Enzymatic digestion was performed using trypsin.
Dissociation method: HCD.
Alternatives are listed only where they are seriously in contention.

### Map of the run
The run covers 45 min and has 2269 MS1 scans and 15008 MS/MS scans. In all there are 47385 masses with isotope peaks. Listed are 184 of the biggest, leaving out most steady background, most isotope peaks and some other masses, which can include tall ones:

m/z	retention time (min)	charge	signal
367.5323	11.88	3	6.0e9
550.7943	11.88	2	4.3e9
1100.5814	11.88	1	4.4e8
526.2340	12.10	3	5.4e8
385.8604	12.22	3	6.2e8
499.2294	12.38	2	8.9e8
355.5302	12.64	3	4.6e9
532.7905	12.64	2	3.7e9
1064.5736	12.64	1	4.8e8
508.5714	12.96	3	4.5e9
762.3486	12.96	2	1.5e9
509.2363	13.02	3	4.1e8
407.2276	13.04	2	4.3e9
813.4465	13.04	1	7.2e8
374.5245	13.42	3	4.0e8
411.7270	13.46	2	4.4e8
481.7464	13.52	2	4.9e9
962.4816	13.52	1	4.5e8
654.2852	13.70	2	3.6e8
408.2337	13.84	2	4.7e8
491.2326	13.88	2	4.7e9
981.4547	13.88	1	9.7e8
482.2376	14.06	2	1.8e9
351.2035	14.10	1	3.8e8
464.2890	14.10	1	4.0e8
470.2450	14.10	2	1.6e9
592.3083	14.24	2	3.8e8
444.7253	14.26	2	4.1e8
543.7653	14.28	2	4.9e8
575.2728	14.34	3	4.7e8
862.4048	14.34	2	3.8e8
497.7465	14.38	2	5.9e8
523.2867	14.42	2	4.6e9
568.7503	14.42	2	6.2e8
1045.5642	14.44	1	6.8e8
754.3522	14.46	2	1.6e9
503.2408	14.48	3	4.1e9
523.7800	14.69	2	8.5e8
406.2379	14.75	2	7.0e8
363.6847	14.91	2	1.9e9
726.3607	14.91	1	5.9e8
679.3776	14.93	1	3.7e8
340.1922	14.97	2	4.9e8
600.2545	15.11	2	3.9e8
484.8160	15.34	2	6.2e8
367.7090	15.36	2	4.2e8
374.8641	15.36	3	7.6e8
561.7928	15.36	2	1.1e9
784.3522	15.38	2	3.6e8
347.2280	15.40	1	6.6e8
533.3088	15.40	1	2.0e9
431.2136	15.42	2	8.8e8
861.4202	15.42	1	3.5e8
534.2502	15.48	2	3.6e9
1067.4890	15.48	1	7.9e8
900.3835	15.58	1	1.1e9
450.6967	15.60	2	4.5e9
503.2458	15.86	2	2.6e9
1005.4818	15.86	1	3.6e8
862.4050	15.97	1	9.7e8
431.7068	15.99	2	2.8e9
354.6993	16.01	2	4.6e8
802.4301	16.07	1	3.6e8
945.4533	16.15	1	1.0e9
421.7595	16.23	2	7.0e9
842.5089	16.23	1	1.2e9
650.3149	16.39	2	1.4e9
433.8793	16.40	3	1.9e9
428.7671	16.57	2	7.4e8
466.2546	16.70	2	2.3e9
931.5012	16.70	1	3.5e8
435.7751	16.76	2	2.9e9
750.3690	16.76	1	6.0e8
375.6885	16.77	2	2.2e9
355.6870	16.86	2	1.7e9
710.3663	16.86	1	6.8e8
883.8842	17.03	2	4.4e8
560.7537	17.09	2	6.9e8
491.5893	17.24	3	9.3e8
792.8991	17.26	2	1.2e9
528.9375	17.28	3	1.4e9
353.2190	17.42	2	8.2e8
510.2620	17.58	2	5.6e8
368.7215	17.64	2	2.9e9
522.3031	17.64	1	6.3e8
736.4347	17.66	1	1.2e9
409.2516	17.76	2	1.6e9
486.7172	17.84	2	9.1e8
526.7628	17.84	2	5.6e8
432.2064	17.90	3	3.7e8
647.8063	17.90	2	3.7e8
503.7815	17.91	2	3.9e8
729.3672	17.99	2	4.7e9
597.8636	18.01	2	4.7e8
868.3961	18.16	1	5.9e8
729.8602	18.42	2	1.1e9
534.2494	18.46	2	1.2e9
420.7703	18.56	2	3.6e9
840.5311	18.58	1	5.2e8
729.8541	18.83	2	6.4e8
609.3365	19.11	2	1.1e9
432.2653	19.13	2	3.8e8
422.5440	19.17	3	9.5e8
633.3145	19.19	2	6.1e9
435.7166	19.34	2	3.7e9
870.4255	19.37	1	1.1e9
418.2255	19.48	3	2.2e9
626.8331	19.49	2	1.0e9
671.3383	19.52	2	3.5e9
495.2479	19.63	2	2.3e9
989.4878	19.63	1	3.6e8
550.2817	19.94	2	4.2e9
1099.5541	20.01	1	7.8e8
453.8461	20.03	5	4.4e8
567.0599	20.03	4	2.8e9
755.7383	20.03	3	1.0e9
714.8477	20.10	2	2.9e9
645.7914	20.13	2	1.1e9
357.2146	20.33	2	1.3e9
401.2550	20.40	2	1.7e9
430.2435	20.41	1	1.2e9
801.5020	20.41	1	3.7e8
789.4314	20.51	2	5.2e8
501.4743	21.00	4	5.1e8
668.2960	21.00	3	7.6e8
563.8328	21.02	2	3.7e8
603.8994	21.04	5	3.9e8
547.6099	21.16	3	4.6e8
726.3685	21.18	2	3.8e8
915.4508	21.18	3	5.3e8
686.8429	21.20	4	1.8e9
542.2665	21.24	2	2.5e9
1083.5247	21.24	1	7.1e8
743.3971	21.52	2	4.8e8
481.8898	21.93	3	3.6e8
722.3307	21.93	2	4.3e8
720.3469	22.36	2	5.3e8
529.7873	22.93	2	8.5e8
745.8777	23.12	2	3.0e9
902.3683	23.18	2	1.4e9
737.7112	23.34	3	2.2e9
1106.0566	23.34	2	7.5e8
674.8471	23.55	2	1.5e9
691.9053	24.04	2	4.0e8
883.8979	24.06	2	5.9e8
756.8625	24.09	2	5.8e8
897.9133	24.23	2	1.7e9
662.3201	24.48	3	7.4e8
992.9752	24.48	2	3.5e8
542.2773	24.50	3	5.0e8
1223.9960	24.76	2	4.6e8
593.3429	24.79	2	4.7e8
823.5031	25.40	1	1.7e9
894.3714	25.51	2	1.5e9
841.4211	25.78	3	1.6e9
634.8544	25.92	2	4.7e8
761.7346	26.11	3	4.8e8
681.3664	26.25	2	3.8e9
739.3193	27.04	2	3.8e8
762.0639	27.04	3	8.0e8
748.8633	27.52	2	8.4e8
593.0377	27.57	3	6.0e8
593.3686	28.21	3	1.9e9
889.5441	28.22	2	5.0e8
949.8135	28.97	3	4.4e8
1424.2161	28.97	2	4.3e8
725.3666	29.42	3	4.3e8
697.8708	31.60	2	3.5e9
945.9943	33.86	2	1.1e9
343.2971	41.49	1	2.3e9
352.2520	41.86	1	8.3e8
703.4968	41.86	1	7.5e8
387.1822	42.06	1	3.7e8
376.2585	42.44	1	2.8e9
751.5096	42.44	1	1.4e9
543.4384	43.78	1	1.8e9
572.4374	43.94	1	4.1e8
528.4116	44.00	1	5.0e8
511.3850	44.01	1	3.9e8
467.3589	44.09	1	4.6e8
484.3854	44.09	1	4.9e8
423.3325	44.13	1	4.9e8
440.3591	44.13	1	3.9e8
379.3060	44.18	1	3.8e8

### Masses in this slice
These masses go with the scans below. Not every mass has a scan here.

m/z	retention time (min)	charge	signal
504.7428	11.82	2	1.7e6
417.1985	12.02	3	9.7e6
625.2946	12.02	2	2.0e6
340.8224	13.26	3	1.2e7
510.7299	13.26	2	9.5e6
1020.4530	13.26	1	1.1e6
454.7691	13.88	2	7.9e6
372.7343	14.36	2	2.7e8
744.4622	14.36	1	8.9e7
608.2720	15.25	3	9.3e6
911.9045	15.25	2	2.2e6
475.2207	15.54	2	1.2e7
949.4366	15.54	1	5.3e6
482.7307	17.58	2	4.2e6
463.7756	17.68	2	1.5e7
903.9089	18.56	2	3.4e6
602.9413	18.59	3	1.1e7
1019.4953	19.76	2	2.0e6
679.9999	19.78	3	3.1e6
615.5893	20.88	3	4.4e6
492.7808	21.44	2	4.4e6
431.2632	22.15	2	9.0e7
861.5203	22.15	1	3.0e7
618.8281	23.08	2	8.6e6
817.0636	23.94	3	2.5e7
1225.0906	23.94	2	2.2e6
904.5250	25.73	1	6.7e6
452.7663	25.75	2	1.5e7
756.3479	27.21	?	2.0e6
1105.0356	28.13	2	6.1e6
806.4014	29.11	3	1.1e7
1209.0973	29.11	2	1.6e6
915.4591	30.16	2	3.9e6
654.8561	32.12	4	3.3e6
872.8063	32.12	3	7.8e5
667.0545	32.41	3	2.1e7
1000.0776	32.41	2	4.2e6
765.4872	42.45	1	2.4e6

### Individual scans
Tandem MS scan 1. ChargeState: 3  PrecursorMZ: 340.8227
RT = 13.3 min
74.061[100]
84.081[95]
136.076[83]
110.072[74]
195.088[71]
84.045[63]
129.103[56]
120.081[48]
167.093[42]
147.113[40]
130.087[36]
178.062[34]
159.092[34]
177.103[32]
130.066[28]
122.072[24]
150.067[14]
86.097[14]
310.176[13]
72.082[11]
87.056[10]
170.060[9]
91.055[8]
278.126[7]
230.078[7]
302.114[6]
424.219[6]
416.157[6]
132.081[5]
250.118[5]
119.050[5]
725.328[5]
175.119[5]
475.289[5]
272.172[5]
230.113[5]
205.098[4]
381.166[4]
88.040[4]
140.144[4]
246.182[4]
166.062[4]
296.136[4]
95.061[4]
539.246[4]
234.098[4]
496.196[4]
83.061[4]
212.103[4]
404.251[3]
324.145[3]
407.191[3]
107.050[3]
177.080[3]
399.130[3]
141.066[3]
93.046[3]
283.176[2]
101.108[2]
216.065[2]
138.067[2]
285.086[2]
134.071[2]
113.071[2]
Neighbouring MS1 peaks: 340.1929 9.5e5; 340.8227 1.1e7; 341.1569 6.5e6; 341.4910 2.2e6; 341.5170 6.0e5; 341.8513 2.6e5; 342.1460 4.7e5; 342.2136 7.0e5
Fragment assignments:
m/z 147.113: y1
m/z 74.061: y1++
m/z 310.176: y2
m/z 424.219: y3
m/z 539.246: y4
m/z 725.328: y5
m/z 296.136: b3
m/z 129.103: y1-H2O
m/z 130.087: y1-NH3
m/z 407.191: y3-NH3
m/z 141.066: b2-H2O
m/z 278.126: b3-H2O
m/z 381.166: int(GHW)
m/z 416.157: int(WDN)
m/z 496.196: int(GHWD)
m/z 84.081: Imm-K-NH3
m/z 87.056: Imm-N
m/z 88.040: Imm-D
m/z 101.108: Imm-K
m/z 110.072: Imm-H
m/z 136.076: Imm-Y
m/z 159.092: Imm-W
Hits: {"TGHWDNYK": "99%"}

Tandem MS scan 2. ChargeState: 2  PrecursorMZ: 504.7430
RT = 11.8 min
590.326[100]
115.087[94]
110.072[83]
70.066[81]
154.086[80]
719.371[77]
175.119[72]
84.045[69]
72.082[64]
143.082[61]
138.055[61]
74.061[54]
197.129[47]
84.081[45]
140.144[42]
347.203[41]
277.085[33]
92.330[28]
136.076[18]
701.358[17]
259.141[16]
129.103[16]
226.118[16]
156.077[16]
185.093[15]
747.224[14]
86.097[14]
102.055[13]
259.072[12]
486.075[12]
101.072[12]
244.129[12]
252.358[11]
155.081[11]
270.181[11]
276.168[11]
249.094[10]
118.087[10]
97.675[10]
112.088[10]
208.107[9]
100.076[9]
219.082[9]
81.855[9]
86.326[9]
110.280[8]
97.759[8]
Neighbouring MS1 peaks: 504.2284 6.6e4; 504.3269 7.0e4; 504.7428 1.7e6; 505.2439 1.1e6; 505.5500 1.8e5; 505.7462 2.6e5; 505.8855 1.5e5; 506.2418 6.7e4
Fragment assignments:
m/z 175.119: y1
m/z 276.168: y2
m/z 347.203: y3
m/z 590.326: y6
m/z 719.371: y7
m/z 143.082: b2
m/z 259.141: y2-NH3
m/z 701.358: y7-H2O
m/z 226.118: b3-CH4SO
m/z 115.087: a2
m/z 244.129: int(SGV)
m/z 72.082: Imm-V
m/z 74.061: Imm-T
m/z 84.045: Imm-E-H2O
m/z 102.055: Imm-E
m/z 112.088: Imm-R-NH3
Hits: {"AAM[Oxidation]ESGVATR": "99%"}

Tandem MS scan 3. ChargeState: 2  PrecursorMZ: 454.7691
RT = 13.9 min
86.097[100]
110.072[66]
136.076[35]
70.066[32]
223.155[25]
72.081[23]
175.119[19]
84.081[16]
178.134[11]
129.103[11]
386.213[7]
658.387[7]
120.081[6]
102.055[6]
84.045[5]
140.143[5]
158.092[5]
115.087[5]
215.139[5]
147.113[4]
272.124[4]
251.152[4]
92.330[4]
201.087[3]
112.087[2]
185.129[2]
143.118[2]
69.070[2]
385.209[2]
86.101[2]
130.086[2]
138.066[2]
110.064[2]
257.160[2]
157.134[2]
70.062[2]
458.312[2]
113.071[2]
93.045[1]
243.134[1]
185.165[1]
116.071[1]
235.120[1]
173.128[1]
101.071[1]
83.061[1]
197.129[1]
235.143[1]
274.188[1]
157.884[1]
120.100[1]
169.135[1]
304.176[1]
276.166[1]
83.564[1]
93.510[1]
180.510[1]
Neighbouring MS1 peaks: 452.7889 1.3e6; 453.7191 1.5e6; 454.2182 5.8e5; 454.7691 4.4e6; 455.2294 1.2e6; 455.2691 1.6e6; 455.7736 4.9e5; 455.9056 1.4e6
Fragment assignments: -
Hits: unidentified

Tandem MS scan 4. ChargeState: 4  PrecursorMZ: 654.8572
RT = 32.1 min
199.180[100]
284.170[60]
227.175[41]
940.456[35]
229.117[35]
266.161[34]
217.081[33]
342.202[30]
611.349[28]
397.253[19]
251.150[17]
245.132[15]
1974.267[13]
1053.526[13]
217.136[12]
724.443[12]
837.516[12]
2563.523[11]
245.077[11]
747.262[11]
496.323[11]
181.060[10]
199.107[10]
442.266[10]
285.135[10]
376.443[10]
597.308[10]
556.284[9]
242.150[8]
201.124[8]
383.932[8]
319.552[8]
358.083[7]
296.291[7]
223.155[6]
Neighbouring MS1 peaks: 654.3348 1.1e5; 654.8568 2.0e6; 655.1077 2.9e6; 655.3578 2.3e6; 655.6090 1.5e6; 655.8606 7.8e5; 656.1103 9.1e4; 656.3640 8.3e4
Fragment assignments:
m/z 284.170: y2
m/z 397.253: y3
m/z 496.323: y4
m/z 611.349: y5
m/z 242.150: y6+++
m/z 837.516: y7
m/z 227.175: b2
m/z 342.202: b3
m/z 266.161: y2-H2O
m/z 199.180: a2
m/z 199.107: int(PT)
m/z 201.124: int(LD-CO)
m/z 217.081: int(DE-CO)
m/z 223.155: int(LH-CO)
m/z 229.117: int(LD)
m/z 245.077: int(DE)
m/z 251.150: int(LH)
m/z 285.135: int(HF)
Hits: {"ILDEPTTGLHFADIQQLLDVLHK": "90%"}

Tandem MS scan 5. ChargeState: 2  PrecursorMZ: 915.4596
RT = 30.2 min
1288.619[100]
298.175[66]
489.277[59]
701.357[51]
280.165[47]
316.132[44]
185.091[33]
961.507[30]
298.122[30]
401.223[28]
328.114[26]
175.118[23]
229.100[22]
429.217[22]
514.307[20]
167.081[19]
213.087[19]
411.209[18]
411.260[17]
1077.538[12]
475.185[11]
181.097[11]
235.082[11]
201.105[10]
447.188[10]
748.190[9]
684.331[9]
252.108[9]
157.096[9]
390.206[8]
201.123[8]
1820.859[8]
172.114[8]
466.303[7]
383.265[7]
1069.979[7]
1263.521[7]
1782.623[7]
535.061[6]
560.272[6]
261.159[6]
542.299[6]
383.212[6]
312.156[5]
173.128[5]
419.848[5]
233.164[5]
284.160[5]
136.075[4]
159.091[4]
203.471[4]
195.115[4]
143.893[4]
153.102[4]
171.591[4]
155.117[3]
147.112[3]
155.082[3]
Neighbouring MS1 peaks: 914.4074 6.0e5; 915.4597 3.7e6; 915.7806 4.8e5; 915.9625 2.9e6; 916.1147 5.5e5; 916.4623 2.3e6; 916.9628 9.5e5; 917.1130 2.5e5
Fragment assignments:
m/z 175.118: y1
m/z 390.206: y3
m/z 489.277: y4
m/z 701.357: y6
m/z 961.507: y8
m/z 1288.619: y11
m/z 229.100: b2
m/z 316.132: b3
m/z 429.217: b4
m/z 542.299: b5
m/z 684.331: y6-NH3
m/z 298.122: b3-H2O
m/z 411.209: b4-H2O
m/z 201.105: a2
m/z 401.223: a4
m/z 514.307: a5
m/z 157.096: int(PS-CO)
m/z 167.081: int(PS-H2O)
m/z 173.128: int(SL-CO)
m/z 185.091: int(PS)
m/z 201.123: int(SL)
m/z 213.087: int(PD)
m/z 233.164: int(FI-CO)
m/z 261.159: int(FI)
m/z 280.165: int(PSL-H2O)
m/z 298.175: int(PSL)
m/z 312.156: int(PDV)
m/z 328.114: int(PDD)
m/z 411.260: int(PSLL)
m/z 475.185: int(PDDF)
Hits: {"MPSLLPDDFIPDVNTR": "99%"}

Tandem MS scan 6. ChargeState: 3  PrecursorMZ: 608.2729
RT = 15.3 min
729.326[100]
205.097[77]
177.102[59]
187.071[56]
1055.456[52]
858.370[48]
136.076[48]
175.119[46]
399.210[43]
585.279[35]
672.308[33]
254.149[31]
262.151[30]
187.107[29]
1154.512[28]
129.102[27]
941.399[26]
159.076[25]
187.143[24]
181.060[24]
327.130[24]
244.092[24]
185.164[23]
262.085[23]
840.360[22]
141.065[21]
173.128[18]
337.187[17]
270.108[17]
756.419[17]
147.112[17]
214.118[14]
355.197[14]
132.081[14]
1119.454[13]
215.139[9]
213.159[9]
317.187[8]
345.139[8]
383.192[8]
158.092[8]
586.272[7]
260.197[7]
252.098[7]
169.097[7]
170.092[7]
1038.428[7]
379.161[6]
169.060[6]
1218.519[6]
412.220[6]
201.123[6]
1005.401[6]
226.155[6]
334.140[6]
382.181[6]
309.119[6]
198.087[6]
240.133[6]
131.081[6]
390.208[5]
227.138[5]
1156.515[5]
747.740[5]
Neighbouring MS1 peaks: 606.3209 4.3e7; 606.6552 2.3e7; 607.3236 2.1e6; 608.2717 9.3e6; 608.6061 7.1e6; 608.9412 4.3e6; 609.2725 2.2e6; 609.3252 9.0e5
Fragment assignments:
m/z 175.119: y1
m/z 262.151: y2
m/z 399.210: y3
m/z 585.279: y5
m/z 672.308: y6
m/z 729.326: y7
m/z 858.370: y8
m/z 1005.401: y9
m/z 1119.454: y10
m/z 1218.519: y11
m/z 205.097: b2
m/z 334.140: b3
m/z 158.092: y1-NH3
m/z 382.181: y3-NH3
m/z 840.360: y8-H2O
m/z 1055.456: y10-CH4SO
m/z 1154.512: y11-CH4SO
m/z 177.102: a2
m/z 131.081: int(GT-CO)
m/z 141.065: int(GT-H2O)
m/z 159.076: int(GT)
m/z 169.060: int(GE-H2O)
m/z 185.164: int(IV-CO)
m/z 187.071: int(GE)
m/z 187.143: int(TI-CO)
m/z 213.159: int(IV)
m/z 214.118: int(VN)
m/z 215.139: int(TI)
m/z 244.092: int(GEG)
m/z 262.085: int(NM[Oxidation])
m/z 345.139: int(GEGT)
Hits: {"FGEGTIVNM[Oxidation]EGSGEHSR": "99%"}

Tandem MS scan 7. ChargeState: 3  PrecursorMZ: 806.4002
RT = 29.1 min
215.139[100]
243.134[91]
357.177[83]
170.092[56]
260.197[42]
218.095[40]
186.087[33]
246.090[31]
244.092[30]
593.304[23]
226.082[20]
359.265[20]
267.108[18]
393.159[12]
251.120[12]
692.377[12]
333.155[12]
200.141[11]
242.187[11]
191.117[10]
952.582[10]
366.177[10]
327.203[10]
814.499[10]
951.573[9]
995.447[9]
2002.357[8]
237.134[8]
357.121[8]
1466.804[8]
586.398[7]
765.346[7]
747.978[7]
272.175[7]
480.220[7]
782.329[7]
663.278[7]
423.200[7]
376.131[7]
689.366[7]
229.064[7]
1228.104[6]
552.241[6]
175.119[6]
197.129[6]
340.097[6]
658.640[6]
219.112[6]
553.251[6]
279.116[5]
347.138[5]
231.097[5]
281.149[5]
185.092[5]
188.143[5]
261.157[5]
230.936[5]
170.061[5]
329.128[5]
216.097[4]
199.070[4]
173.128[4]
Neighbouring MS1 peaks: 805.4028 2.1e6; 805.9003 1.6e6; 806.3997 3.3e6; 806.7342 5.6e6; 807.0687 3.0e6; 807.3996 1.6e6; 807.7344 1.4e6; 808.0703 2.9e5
Fragment assignments:
m/z 260.197: y2
m/z 359.265: y3
m/z 586.398: y5
m/z 814.499: y7
m/z 951.573: y8
m/z 1466.804: y13
m/z 243.134: b2
m/z 357.177: b3
m/z 242.187: y2-H2O
m/z 215.139: a2
m/z 327.203: int(VNI)
m/z 329.128: int(NMT-H2O)
m/z 333.155: int(FAN)
m/z 347.138: int(NMT)
m/z 366.177: int(EVH)
m/z 393.159: int(NMF)
m/z 423.200: int(GEVH)
m/z 480.220: int(HEVN)
m/z 952.582: y8 iso1
Hits: {"LENMFANMTEGEVHEVNIVLK": "90%"}

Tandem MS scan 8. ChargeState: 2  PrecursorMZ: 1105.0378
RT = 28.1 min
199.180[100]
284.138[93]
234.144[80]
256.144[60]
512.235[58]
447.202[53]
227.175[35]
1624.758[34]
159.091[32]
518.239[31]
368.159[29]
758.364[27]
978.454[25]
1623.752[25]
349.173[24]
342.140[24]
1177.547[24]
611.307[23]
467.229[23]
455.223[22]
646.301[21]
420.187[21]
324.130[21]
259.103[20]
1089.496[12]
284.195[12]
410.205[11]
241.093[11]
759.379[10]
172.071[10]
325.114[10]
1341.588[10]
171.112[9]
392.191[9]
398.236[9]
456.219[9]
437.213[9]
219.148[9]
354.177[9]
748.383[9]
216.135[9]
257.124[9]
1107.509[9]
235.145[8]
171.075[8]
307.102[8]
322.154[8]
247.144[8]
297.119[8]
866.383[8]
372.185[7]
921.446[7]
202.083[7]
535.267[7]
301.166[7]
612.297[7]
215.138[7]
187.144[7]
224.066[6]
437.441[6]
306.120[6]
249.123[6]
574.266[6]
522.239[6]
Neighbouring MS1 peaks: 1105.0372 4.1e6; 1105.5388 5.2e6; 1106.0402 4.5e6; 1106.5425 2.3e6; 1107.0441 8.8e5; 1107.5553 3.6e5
Fragment assignments:
m/z 234.144: y2
m/z 349.173: y3
m/z 512.235: y4
m/z 611.307: y5
m/z 758.364: y6
m/z 921.446: y7
m/z 978.454: y8
m/z 1177.547: y10
m/z 1623.752: y13
m/z 227.175: b2
m/z 284.195: b3
m/z 398.236: b4
m/z 216.135: y2-H2O
m/z 1089.496: y9-NH3
m/z 199.180: a2
m/z 171.112: int(IG)
m/z 172.071: int(GN)
m/z 202.083: int(NS)
m/z 219.148: int(FV-CO)
m/z 241.093: int(GNS-H2O)
m/z 247.144: int(FV)
m/z 256.144: int(PW-CO)
m/z 257.124: int(AQG)
m/z 259.103: int(GNS)
m/z 284.138: int(PW)
m/z 368.159: int(GYF)
m/z 372.185: int(IGNS)
m/z 410.205: int(YFV)
m/z 420.187: int(YAQG)
m/z 447.202: int(PWY)
m/z 467.229: int(GYFV)
m/z 518.239: int(PWYA)
m/z 646.301: int(PWYAQ)
m/z 159.091: Imm-W
m/z 1624.758: y13 iso1
Hits: {"IIGNSTPWYAQGYFVYDSK": "99%"}

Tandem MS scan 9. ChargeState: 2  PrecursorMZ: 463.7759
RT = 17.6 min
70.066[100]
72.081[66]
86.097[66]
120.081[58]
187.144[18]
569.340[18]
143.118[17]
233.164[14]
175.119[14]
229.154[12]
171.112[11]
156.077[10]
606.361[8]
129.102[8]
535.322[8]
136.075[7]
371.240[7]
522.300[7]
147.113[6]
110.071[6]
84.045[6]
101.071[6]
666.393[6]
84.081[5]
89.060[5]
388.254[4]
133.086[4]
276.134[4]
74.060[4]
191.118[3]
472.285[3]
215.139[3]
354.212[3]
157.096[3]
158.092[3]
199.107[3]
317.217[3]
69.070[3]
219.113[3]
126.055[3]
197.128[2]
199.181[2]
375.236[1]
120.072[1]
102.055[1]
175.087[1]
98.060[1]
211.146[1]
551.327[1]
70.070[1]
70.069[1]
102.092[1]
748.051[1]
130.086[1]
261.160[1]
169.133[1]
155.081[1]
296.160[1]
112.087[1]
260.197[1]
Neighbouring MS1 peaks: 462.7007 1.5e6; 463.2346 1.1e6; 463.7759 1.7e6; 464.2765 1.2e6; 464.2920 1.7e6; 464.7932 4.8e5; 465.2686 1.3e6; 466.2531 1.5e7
Fragment assignments:
m/z 175.119: y1
m/z 371.240: y3
m/z 472.285: y4
m/z 569.340: y5
m/z 666.393: y6
m/z 261.160: b2
m/z 158.092: y1-NH3
m/z 354.212: y3-NH3
m/z 551.327: y5-H2O
m/z 233.164: a2
m/z 169.133: int(PV-CO)
m/z 171.112: int(PT-CO)
m/z 197.128: int(PV)
m/z 199.107: int(PT)
m/z 211.146: int(LP)
m/z 296.160: int(PPT)
m/z 70.066: Imm-P
m/z 72.081: Imm-V
m/z 74.060: Imm-T
m/z 86.097: Imm-L/I
m/z 112.087: Imm-R-NH3
m/z 120.081: Imm-F
Hits: {"FLPPTPVR": "95%"}

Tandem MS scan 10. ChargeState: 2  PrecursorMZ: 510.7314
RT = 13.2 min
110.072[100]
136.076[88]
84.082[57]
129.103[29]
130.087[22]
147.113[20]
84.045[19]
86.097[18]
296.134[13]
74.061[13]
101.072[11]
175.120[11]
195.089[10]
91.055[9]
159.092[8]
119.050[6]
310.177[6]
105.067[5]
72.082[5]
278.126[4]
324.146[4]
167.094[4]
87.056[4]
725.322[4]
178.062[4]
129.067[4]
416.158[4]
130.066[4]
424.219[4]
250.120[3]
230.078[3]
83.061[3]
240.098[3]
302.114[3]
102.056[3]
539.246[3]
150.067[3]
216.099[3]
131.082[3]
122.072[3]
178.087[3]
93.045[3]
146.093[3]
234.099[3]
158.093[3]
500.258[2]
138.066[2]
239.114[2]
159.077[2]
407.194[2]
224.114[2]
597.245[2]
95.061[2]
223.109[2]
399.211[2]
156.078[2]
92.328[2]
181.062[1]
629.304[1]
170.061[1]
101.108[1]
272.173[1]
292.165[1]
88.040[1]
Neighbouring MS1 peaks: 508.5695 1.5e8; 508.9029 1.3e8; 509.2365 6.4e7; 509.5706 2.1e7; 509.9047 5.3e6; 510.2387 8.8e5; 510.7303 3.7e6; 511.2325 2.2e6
Same neutral mass as scan 1, at another charge and at about the same time. The peaks in common include scan 1's b3, y1, y2, y3, y4 and y5.
Fragment assignments:
m/z 147.113: y1
m/z 310.177: y2
m/z 424.219: y3
m/z 539.246: y4
m/z 725.322: y5
m/z 159.077: b2
m/z 296.134: b3
m/z 597.245: b5
m/z 129.103: y1-H2O
m/z 130.087: y1-NH3
m/z 292.165: y2-H2O
m/z 407.194: y3-NH3
m/z 278.126: b3-H2O
m/z 74.061: a1
m/z 131.082: a2
m/z 167.094: int(GH-CO)
m/z 195.089: int(GH)
m/z 230.078: int(DN)
m/z 302.114: int(WD)
m/z 324.146: int(HW)
m/z 416.158: int(WDN)
m/z 84.082: Imm-K-NH3
m/z 87.056: Imm-N
m/z 88.040: Imm-D
m/z 101.108: Imm-K
m/z 110.072: Imm-H
m/z 136.076: Imm-Y
m/z 159.092: Imm-W
Hits: {"TGHWDNYK": "99%"}

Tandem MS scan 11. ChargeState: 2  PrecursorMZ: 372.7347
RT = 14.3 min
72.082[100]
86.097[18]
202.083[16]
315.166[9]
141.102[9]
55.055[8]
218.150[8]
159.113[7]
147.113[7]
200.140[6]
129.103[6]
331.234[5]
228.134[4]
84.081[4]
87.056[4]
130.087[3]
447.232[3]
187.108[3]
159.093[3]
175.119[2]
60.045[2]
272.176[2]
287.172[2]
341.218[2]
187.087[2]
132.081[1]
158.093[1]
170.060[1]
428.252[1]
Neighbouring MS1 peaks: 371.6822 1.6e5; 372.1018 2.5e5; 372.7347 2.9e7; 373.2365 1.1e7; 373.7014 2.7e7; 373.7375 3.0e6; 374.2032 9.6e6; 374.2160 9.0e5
Fragment assignments:
m/z 147.113: y1
m/z 218.150: y2
m/z 331.234: y3
m/z 187.108: b2
m/z 129.103: y1-H2O
m/z 130.087: y1-NH3
m/z 200.140: y2-H2O
m/z 159.113: a2
m/z 202.083: int(SN)
m/z 228.134: int(NI)
m/z 315.166: int(SNI)
m/z 341.218: int(NIL)
m/z 428.252: int(SNIL)
m/z 60.045: Imm-S
m/z 72.082: Imm-V
m/z 84.081: Imm-K-NH3
m/z 86.097: Imm-L/I
m/z 87.056: Imm-N
Hits: {"VSNILAK": "90%"}

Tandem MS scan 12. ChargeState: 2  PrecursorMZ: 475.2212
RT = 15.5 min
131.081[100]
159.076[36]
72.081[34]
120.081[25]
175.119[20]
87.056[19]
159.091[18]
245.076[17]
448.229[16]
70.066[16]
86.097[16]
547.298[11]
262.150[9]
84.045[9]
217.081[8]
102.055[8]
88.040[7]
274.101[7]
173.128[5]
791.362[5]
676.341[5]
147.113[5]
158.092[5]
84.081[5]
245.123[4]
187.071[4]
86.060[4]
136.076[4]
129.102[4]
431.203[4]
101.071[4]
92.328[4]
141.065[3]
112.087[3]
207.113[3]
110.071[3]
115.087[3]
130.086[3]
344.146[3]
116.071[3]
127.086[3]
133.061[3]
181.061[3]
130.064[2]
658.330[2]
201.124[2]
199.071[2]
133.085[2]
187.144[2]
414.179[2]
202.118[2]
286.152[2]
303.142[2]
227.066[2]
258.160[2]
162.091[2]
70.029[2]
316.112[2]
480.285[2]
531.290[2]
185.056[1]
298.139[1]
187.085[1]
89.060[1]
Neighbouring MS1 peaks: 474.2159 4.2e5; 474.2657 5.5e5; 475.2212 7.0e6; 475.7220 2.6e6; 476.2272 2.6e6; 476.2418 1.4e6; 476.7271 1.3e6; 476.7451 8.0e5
Fragment assignments:
m/z 175.119: y1
m/z 262.150: y2
m/z 448.229: y3
m/z 547.298: y4
m/z 676.341: y5
m/z 791.362: y6
m/z 159.076: b2
m/z 274.101: b3
m/z 158.092: y1-NH3
m/z 245.123: y2-NH3
m/z 431.203: y3-NH3
m/z 658.330: y5-H2O
m/z 141.065: b2-H2O
m/z 131.081: a2
m/z 187.071: int(AD)
m/z 217.081: int(DE-CO)
m/z 227.066: int(DE-H2O)
m/z 245.076: int(DE)
m/z 258.160: int(VW-CO)
m/z 286.152: int(VW)
m/z 316.112: int(ADE)
m/z 344.146: int(DEV)
m/z 72.081: Imm-V
m/z 84.045: Imm-E-H2O
m/z 88.040: Imm-D
m/z 102.055: Imm-E
m/z 112.087: Imm-R-NH3
m/z 159.091: Imm-W
Hits: {"SADEVWSR": "99%"}

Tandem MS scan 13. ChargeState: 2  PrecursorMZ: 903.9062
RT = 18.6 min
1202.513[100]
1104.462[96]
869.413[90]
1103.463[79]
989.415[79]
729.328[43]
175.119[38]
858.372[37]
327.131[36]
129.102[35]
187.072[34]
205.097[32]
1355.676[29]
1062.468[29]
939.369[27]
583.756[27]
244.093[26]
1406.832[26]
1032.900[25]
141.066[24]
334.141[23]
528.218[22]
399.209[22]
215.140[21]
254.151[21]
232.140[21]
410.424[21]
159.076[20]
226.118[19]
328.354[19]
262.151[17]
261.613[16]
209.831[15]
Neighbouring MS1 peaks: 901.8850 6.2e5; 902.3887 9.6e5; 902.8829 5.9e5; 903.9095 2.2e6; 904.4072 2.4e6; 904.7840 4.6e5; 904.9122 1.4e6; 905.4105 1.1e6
Relative to scan 6, this peptide measures about 16.00 Da lighter. Recurring here: that scan's b2, b3, y1, y2, y3, y7 and y8. Shifted by that mass: scan 6's y9 to 989.415, y10 to 1103.463, y11 to 1202.513.
Fragment assignments:
m/z 175.119: y1
m/z 262.151: y2
m/z 399.209: y3
m/z 729.328: y7
m/z 858.372: y8
m/z 989.415: y9
m/z 1103.463: y10
m/z 1202.513: y11
m/z 205.097: b2
m/z 334.141: b3
m/z 141.066: int(GT-H2O)
m/z 159.076: int(GT)
m/z 187.072: int(GE)
m/z 215.140: int(TI)
m/z 244.093: int(GEG)
m/z 1104.462: y10 iso1
Hits: {"FGEGTIVNMEGSGEHSR": "99%"}

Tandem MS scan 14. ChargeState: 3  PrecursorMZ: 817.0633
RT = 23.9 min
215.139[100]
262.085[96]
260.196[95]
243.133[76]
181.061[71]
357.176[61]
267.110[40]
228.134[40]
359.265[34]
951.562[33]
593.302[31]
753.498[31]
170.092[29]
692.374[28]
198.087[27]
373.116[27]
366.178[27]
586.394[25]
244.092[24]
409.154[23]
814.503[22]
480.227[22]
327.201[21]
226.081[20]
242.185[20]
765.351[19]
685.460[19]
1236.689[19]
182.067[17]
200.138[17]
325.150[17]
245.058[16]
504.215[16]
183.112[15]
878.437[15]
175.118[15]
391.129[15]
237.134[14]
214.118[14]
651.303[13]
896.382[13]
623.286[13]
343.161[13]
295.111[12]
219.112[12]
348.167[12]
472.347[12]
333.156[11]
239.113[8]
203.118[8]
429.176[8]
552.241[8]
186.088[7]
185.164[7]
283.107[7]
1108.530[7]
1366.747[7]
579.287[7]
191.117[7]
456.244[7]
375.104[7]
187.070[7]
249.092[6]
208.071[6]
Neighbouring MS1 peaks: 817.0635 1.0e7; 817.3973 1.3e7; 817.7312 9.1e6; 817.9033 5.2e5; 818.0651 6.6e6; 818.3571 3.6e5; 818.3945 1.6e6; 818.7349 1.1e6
Compared with scan 7, the neutral mass is about 31.99 Da heavier. The peaks in common include that scan's b2, b3, y2, y3, y5, y7 and y8.
Fragment assignments:
m/z 260.196: y2
m/z 359.265: y3
m/z 472.347: y4
m/z 586.394: y5
m/z 685.460: y6
m/z 814.503: y7
m/z 951.562: y8
m/z 1236.689: y11
m/z 243.133: b2
m/z 357.176: b3
m/z 504.215: b4
m/z 242.185: y2-H2O
m/z 215.139: a2
m/z 325.150: int(EVN-H2O)
m/z 327.201: int(VNI)
m/z 333.156: int(FAN)
m/z 343.161: int(EVN)
m/z 348.167: int(EVH-H2O)
m/z 366.178: int(EVH)
m/z 373.116: int(ENM[Oxidation]-H2O)
m/z 391.129: int(ENM[Oxidation])
m/z 409.154: int(NM[Oxidation]F)
m/z 456.244: int(EVNI)
Hits: {"LENM[Oxidation]FANM[Oxidation]TEGEVHEVNIVLK": "99%"}

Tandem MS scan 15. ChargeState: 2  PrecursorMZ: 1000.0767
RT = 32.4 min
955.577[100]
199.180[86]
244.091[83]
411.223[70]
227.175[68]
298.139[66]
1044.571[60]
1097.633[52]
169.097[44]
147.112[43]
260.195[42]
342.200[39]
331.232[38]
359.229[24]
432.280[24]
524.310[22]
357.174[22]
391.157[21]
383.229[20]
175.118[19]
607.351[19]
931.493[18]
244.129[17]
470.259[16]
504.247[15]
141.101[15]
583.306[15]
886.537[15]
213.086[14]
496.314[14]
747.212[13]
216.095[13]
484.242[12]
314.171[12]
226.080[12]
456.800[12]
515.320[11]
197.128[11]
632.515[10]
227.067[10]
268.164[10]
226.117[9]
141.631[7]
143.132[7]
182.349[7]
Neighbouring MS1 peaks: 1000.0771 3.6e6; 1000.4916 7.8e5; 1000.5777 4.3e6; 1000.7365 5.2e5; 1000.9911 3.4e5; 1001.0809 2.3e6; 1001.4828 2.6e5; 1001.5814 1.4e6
Fragment assignments:
m/z 147.112: y1
m/z 260.195: y2
m/z 331.232: y3
m/z 432.280: y4
m/z 955.577: y9
m/z 227.175: b2
m/z 342.200: b3
m/z 470.259: b4
m/z 931.493: b8
m/z 1044.571: b9
m/z 199.180: a2
m/z 141.101: int(PA-CO)
m/z 169.097: int(PA)
m/z 216.095: int(DQ-CO)
m/z 244.091: int(DQ)
m/z 244.129: int(DK)
m/z 298.139: int(PAE)
m/z 314.171: int(AEL)
m/z 357.174: int(LDQ)
m/z 391.157: int(DQF)
m/z 411.223: int(IPAE)
Hits: {"LLDQFADKIPAELLTALK": "99%"}

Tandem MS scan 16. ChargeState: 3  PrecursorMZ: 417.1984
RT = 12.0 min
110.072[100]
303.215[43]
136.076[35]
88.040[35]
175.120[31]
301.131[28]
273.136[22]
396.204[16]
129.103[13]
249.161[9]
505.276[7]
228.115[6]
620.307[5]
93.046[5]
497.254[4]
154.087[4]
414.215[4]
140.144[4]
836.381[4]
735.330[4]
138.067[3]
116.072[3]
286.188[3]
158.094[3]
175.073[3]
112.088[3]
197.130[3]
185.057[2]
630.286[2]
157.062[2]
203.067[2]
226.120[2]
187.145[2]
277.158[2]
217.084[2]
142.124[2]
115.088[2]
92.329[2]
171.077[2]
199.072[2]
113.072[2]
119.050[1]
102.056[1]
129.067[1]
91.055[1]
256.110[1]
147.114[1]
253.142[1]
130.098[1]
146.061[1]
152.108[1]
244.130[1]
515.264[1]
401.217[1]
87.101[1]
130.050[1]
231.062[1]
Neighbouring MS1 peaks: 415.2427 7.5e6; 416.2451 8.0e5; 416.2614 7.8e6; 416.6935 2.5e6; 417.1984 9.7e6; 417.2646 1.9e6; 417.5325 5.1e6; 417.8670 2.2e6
Fragment assignments:
m/z 175.120: y1
m/z 303.215: y2
m/z 505.276: y4
m/z 253.142: y4++
m/z 620.307: y5
m/z 735.330: y6
m/z 836.381: y7
m/z 301.131: b2
m/z 414.215: b3
m/z 515.264: b4
m/z 630.286: b5
m/z 158.094: y1-NH3
m/z 286.188: y2-NH3
m/z 401.217: y3-NH3
m/z 396.204: b3-H2O
m/z 497.254: b4-H2O
m/z 273.136: a2
m/z 175.073: int(DS-CO)
m/z 185.057: int(DS-H2O)
m/z 199.072: int(TD-H2O)
m/z 203.067: int(DS)
m/z 217.084: int(TD)
m/z 231.062: int(DD)
m/z 244.130: int(DK)
m/z 249.161: int(YL-CO)
m/z 277.158: int(YL)
m/z 88.040: Imm-D
m/z 110.072: Imm-H
m/z 112.088: Imm-R-NH3
m/z 136.076: Imm-Y
Hits: {"HYLTDDSDKR": "99%"}

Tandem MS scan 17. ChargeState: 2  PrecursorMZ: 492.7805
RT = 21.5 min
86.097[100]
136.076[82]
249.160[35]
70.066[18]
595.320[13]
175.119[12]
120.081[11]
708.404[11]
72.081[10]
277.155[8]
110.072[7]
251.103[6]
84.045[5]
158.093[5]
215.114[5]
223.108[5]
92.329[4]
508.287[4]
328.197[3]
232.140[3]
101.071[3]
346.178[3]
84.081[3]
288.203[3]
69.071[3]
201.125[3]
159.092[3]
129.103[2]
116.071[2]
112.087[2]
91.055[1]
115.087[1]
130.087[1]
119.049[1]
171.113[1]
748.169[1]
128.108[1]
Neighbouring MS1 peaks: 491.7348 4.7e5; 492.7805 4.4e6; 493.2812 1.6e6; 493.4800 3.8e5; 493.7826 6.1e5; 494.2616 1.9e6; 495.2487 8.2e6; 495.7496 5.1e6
Fragment assignments:
m/z 175.119: y1
m/z 232.140: y2
m/z 508.287: y4
m/z 595.320: y5
m/z 708.404: y6
m/z 277.155: b2
m/z 158.093: y1-NH3
m/z 215.114: y2-NH3
m/z 328.197: y3-NH3
m/z 249.160: a2
m/z 171.113: int(IG)
m/z 201.125: int(IS)
m/z 223.108: int(SY-CO)
m/z 251.103: int(SY)
m/z 86.097: Imm-L/I
m/z 112.087: Imm-R-NH3
m/z 136.076: Imm-Y
Hits: {"LYISYIGR": "98%"}

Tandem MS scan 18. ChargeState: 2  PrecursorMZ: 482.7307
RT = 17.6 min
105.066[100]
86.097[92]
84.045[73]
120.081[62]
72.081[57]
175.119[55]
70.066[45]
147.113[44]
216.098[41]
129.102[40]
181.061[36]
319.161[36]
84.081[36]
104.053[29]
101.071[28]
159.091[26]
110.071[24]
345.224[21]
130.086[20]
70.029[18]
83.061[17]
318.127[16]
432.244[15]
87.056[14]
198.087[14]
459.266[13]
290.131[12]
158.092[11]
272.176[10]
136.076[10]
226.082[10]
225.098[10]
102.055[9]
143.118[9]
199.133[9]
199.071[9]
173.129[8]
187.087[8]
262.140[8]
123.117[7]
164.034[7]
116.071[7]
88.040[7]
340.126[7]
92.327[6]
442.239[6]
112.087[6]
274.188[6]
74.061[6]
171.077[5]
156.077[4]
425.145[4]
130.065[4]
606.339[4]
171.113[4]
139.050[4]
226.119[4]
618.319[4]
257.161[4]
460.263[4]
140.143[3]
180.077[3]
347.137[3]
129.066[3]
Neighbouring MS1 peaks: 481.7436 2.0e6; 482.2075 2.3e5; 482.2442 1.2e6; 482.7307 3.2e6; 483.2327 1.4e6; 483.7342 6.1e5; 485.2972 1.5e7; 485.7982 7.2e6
Fragment assignments:
m/z 147.113: y1
m/z 262.140: y2
m/z 319.161: y3
m/z 432.244: y4
m/z 618.319: y5
m/z 216.098: b2
m/z 347.137: b3
m/z 129.102: y1-H2O
m/z 130.086: y1-NH3
m/z 198.087: b2-H2O
m/z 199.071: b2-NH3
m/z 84.045: Imm-Q-NH3
m/z 84.081: Imm-K-NH3
m/z 86.097: Imm-L/I
m/z 88.040: Imm-D
m/z 101.071: Imm-Q
m/z 104.053: Imm-M
m/z 159.091: Imm-W
Hits: {"SQMWIGDK": "99%"}

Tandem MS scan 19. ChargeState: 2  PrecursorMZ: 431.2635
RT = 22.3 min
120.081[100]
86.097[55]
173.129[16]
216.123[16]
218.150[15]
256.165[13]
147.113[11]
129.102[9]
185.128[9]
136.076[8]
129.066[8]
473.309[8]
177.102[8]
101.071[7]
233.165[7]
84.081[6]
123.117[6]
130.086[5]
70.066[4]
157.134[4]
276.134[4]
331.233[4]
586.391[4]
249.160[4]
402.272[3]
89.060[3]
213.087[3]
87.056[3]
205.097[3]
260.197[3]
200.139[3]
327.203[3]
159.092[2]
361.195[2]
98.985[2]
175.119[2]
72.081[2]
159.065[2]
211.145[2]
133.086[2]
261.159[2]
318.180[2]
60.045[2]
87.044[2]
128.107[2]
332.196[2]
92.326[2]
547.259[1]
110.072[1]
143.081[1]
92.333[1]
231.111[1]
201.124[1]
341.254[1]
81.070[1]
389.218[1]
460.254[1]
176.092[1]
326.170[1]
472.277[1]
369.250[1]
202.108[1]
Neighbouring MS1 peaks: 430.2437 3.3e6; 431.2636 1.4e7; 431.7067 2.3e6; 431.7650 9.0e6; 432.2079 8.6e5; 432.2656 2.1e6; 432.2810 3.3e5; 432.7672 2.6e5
Fragment assignments:
m/z 147.113: y1
m/z 218.150: y2
m/z 331.233: y3
m/z 402.272: y4
m/z 473.309: y5
m/z 586.391: y6
m/z 129.066: b2
m/z 276.134: b3
m/z 389.218: b4
m/z 460.254: b5
m/z 129.102: y1-H2O
m/z 130.086: y1-NH3
m/z 200.139: y2-H2O
m/z 201.124: y2-NH3
m/z 101.071: a2
m/z 143.081: int(AA)
m/z 157.134: int(LA-CO)
m/z 177.102: int(GF-CO)
m/z 185.128: int(LA)
m/z 205.097: int(GF)
m/z 233.165: int(FL-CO)
m/z 256.165: int(LAA)
m/z 261.159: int(FL)
m/z 318.180: int(GFL)
m/z 327.203: int(AAIA)
m/z 332.196: int(FLA)
m/z 369.250: int(LAAI)
m/z 84.081: Imm-K-NH3
m/z 86.097: Imm-L/I
m/z 120.081: Imm-F
Hits: {"AGFLAAIAK": "99%"}

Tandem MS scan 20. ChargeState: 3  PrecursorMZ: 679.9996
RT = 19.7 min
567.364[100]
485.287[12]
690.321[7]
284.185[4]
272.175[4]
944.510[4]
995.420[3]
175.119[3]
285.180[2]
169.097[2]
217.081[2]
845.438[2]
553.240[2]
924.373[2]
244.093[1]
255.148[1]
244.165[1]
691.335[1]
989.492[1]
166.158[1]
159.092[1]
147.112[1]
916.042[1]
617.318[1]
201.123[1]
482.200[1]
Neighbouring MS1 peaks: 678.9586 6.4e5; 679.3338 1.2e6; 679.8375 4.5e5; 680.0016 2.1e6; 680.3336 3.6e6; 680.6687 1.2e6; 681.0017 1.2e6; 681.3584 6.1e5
Fragment assignments:
m/z 147.112: y1
m/z 617.318: y5
m/z 845.438: y7
m/z 944.510: y8
m/z 217.081: b2
m/z 482.200: b4
m/z 553.240: b5
m/z 924.373: b9
m/z 995.420: b10
Hits: {"SEQHAQGADAVVDLNNELK": "90%"}

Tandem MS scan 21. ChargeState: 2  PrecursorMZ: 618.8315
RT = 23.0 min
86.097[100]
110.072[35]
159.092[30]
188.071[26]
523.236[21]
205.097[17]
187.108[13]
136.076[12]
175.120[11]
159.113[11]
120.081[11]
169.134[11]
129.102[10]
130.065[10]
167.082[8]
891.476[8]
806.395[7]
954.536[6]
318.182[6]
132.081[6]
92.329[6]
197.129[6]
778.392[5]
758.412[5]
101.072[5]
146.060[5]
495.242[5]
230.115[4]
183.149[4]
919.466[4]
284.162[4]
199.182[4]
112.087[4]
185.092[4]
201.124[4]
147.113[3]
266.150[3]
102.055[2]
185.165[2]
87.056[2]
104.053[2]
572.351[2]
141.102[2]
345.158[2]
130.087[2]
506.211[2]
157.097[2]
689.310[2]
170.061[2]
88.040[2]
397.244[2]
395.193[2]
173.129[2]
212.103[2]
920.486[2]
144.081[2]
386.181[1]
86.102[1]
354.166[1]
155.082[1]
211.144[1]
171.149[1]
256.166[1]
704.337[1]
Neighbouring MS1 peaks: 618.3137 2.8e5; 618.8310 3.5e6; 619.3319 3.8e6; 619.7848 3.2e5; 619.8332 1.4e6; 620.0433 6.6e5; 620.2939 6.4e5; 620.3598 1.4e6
Fragment assignments:
m/z 175.120: y1
m/z 806.395: y6
m/z 205.097: b2
m/z 318.182: b3
m/z 86.097: Imm-L/I
m/z 101.072: Imm-Q
m/z 102.055: Imm-E
m/z 104.053: Imm-M
m/z 112.087: Imm-R-NH3
m/z 120.081: Imm-F
Hits: {"FGLLEMSRQR": "55%"}

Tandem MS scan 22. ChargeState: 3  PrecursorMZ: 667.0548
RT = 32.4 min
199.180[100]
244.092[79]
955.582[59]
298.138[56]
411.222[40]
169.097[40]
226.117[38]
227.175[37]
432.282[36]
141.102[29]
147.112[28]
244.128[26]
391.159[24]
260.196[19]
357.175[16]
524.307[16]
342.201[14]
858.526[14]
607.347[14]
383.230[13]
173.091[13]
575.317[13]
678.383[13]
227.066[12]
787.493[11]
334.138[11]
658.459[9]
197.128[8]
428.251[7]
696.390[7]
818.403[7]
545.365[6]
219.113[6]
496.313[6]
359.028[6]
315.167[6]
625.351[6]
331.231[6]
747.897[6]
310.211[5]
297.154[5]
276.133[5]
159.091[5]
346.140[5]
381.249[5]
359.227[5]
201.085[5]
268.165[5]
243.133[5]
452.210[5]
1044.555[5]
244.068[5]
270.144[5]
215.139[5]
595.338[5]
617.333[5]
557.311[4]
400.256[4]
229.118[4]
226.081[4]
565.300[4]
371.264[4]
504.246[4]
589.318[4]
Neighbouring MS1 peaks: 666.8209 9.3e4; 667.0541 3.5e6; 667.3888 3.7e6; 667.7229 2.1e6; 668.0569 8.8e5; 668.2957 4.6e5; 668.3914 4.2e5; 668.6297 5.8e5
Same neutral mass as scan 15, at another charge and at about the same time. The peaks in common include scan 15's b2, b3, b9, y1, y2, y3, y4 and y9.
Fragment assignments:
m/z 147.112: y1
m/z 260.196: y2
m/z 331.231: y3
m/z 432.282: y4
m/z 545.365: y5
m/z 658.459: y6
m/z 787.493: y7
m/z 858.526: y8
m/z 955.582: y9
m/z 227.175: b2
m/z 342.201: b3
m/z 617.333: b5
m/z 1044.555: b9
m/z 199.180: a2
m/z 298.138: int(PAE)
m/z 315.167: int(ADK)
m/z 334.138: int(FAD)
m/z 357.175: int(LDQ)
m/z 391.159: int(DQF)
m/z 411.222: int(IPAE)
m/z 428.251: int(ADKI)
m/z 504.246: int(LDQF)
m/z 524.307: int(PAELL)
m/z 625.351: int(PAELLT)
Hits: {"LLDQFADKIPAELLTALK": "99%"}

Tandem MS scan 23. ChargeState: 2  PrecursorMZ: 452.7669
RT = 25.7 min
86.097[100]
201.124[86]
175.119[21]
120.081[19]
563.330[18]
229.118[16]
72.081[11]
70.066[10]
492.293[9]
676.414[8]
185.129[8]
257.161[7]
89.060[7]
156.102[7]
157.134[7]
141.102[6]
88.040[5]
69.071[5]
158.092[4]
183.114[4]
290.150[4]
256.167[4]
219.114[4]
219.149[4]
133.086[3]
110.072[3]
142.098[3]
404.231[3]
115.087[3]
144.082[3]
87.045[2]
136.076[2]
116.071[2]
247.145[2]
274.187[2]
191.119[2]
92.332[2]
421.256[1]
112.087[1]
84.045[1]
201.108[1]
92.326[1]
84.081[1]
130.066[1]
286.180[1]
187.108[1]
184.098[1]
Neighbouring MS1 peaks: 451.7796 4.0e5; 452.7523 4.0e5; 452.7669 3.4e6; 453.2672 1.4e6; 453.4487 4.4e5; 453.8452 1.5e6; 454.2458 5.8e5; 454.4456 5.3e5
Fragment assignments:
m/z 175.119: y1
m/z 274.187: y2
m/z 421.256: y3
m/z 492.293: y4
m/z 563.330: y5
m/z 676.414: y6
m/z 229.118: b2
m/z 158.092: y1-NH3
m/z 257.161: y2-NH3
m/z 404.231: y3-NH3
m/z 88.040: a1
m/z 201.124: a2
m/z 157.134: int(IA-CO)
m/z 185.129: int(IA)
m/z 191.119: int(AF-CO)
m/z 219.114: int(AF)
m/z 219.149: int(FV-CO)
m/z 247.145: int(FV)
m/z 256.167: int(IAA)
m/z 290.150: int(AAF)
m/z 72.081: Imm-V
m/z 86.097: Imm-L/I
m/z 112.087: Imm-R-NH3
m/z 120.081: Imm-F
Hits: {"DIIAAFVR": "99%"}

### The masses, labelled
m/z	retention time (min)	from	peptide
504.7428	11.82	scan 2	AAM[Oxidation]ESGVATR
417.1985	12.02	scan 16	HYLTDDSDKR
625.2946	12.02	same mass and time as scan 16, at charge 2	HYLTDDSDKR
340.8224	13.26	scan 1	TGHWDNYK
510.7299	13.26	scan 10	TGHWDNYK
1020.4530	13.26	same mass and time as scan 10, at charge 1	TGHWDNYK
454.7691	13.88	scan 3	unassigned
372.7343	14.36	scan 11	VSNILAK
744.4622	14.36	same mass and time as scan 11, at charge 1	VSNILAK
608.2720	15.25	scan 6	FGEGTIVNM[Oxidation]EGSGEHSR
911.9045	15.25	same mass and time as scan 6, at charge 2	FGEGTIVNM[Oxidation]EGSGEHSR
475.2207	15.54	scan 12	SADEVWSR
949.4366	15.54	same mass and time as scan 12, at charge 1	SADEVWSR
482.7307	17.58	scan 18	SQMWIGDK
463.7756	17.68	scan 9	FLPPTPVR
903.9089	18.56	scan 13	FGEGTIVNMEGSGEHSR
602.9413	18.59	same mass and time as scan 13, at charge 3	FGEGTIVNMEGSGEHSR
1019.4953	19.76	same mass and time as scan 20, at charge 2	SEQHAQGADAVVDLNNELK
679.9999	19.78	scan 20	SEQHAQGADAVVDLNNELK
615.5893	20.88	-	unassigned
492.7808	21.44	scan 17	LYISYIGR
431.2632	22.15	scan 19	AGFLAAIAK
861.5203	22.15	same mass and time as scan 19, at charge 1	AGFLAAIAK
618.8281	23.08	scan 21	FGLLEMSRQR (uncertain)
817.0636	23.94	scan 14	LENM[Oxidation]FANM[Oxidation]TEGEVHEVNIVLK
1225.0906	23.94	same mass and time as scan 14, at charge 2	LENM[Oxidation]FANM[Oxidation]TEGEVHEVNIVLK
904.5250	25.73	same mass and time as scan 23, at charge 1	DIIAAFVR
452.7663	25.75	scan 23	DIIAAFVR
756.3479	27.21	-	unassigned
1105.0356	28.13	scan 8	IIGNSTPWYAQGYFVYDSK
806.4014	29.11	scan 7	LENMFANMTEGEVHEVNIVLK
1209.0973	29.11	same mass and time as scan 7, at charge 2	LENMFANMTEGEVHEVNIVLK
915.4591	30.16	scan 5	MPSLLPDDFIPDVNTR
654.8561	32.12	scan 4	ILDEPTTGLHFADIQQLLDVLHK
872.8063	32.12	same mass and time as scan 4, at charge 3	ILDEPTTGLHFADIQQLLDVLHK
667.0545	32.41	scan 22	LLDQFADKIPAELLTALK
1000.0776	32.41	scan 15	LLDQFADKIPAELLTALK
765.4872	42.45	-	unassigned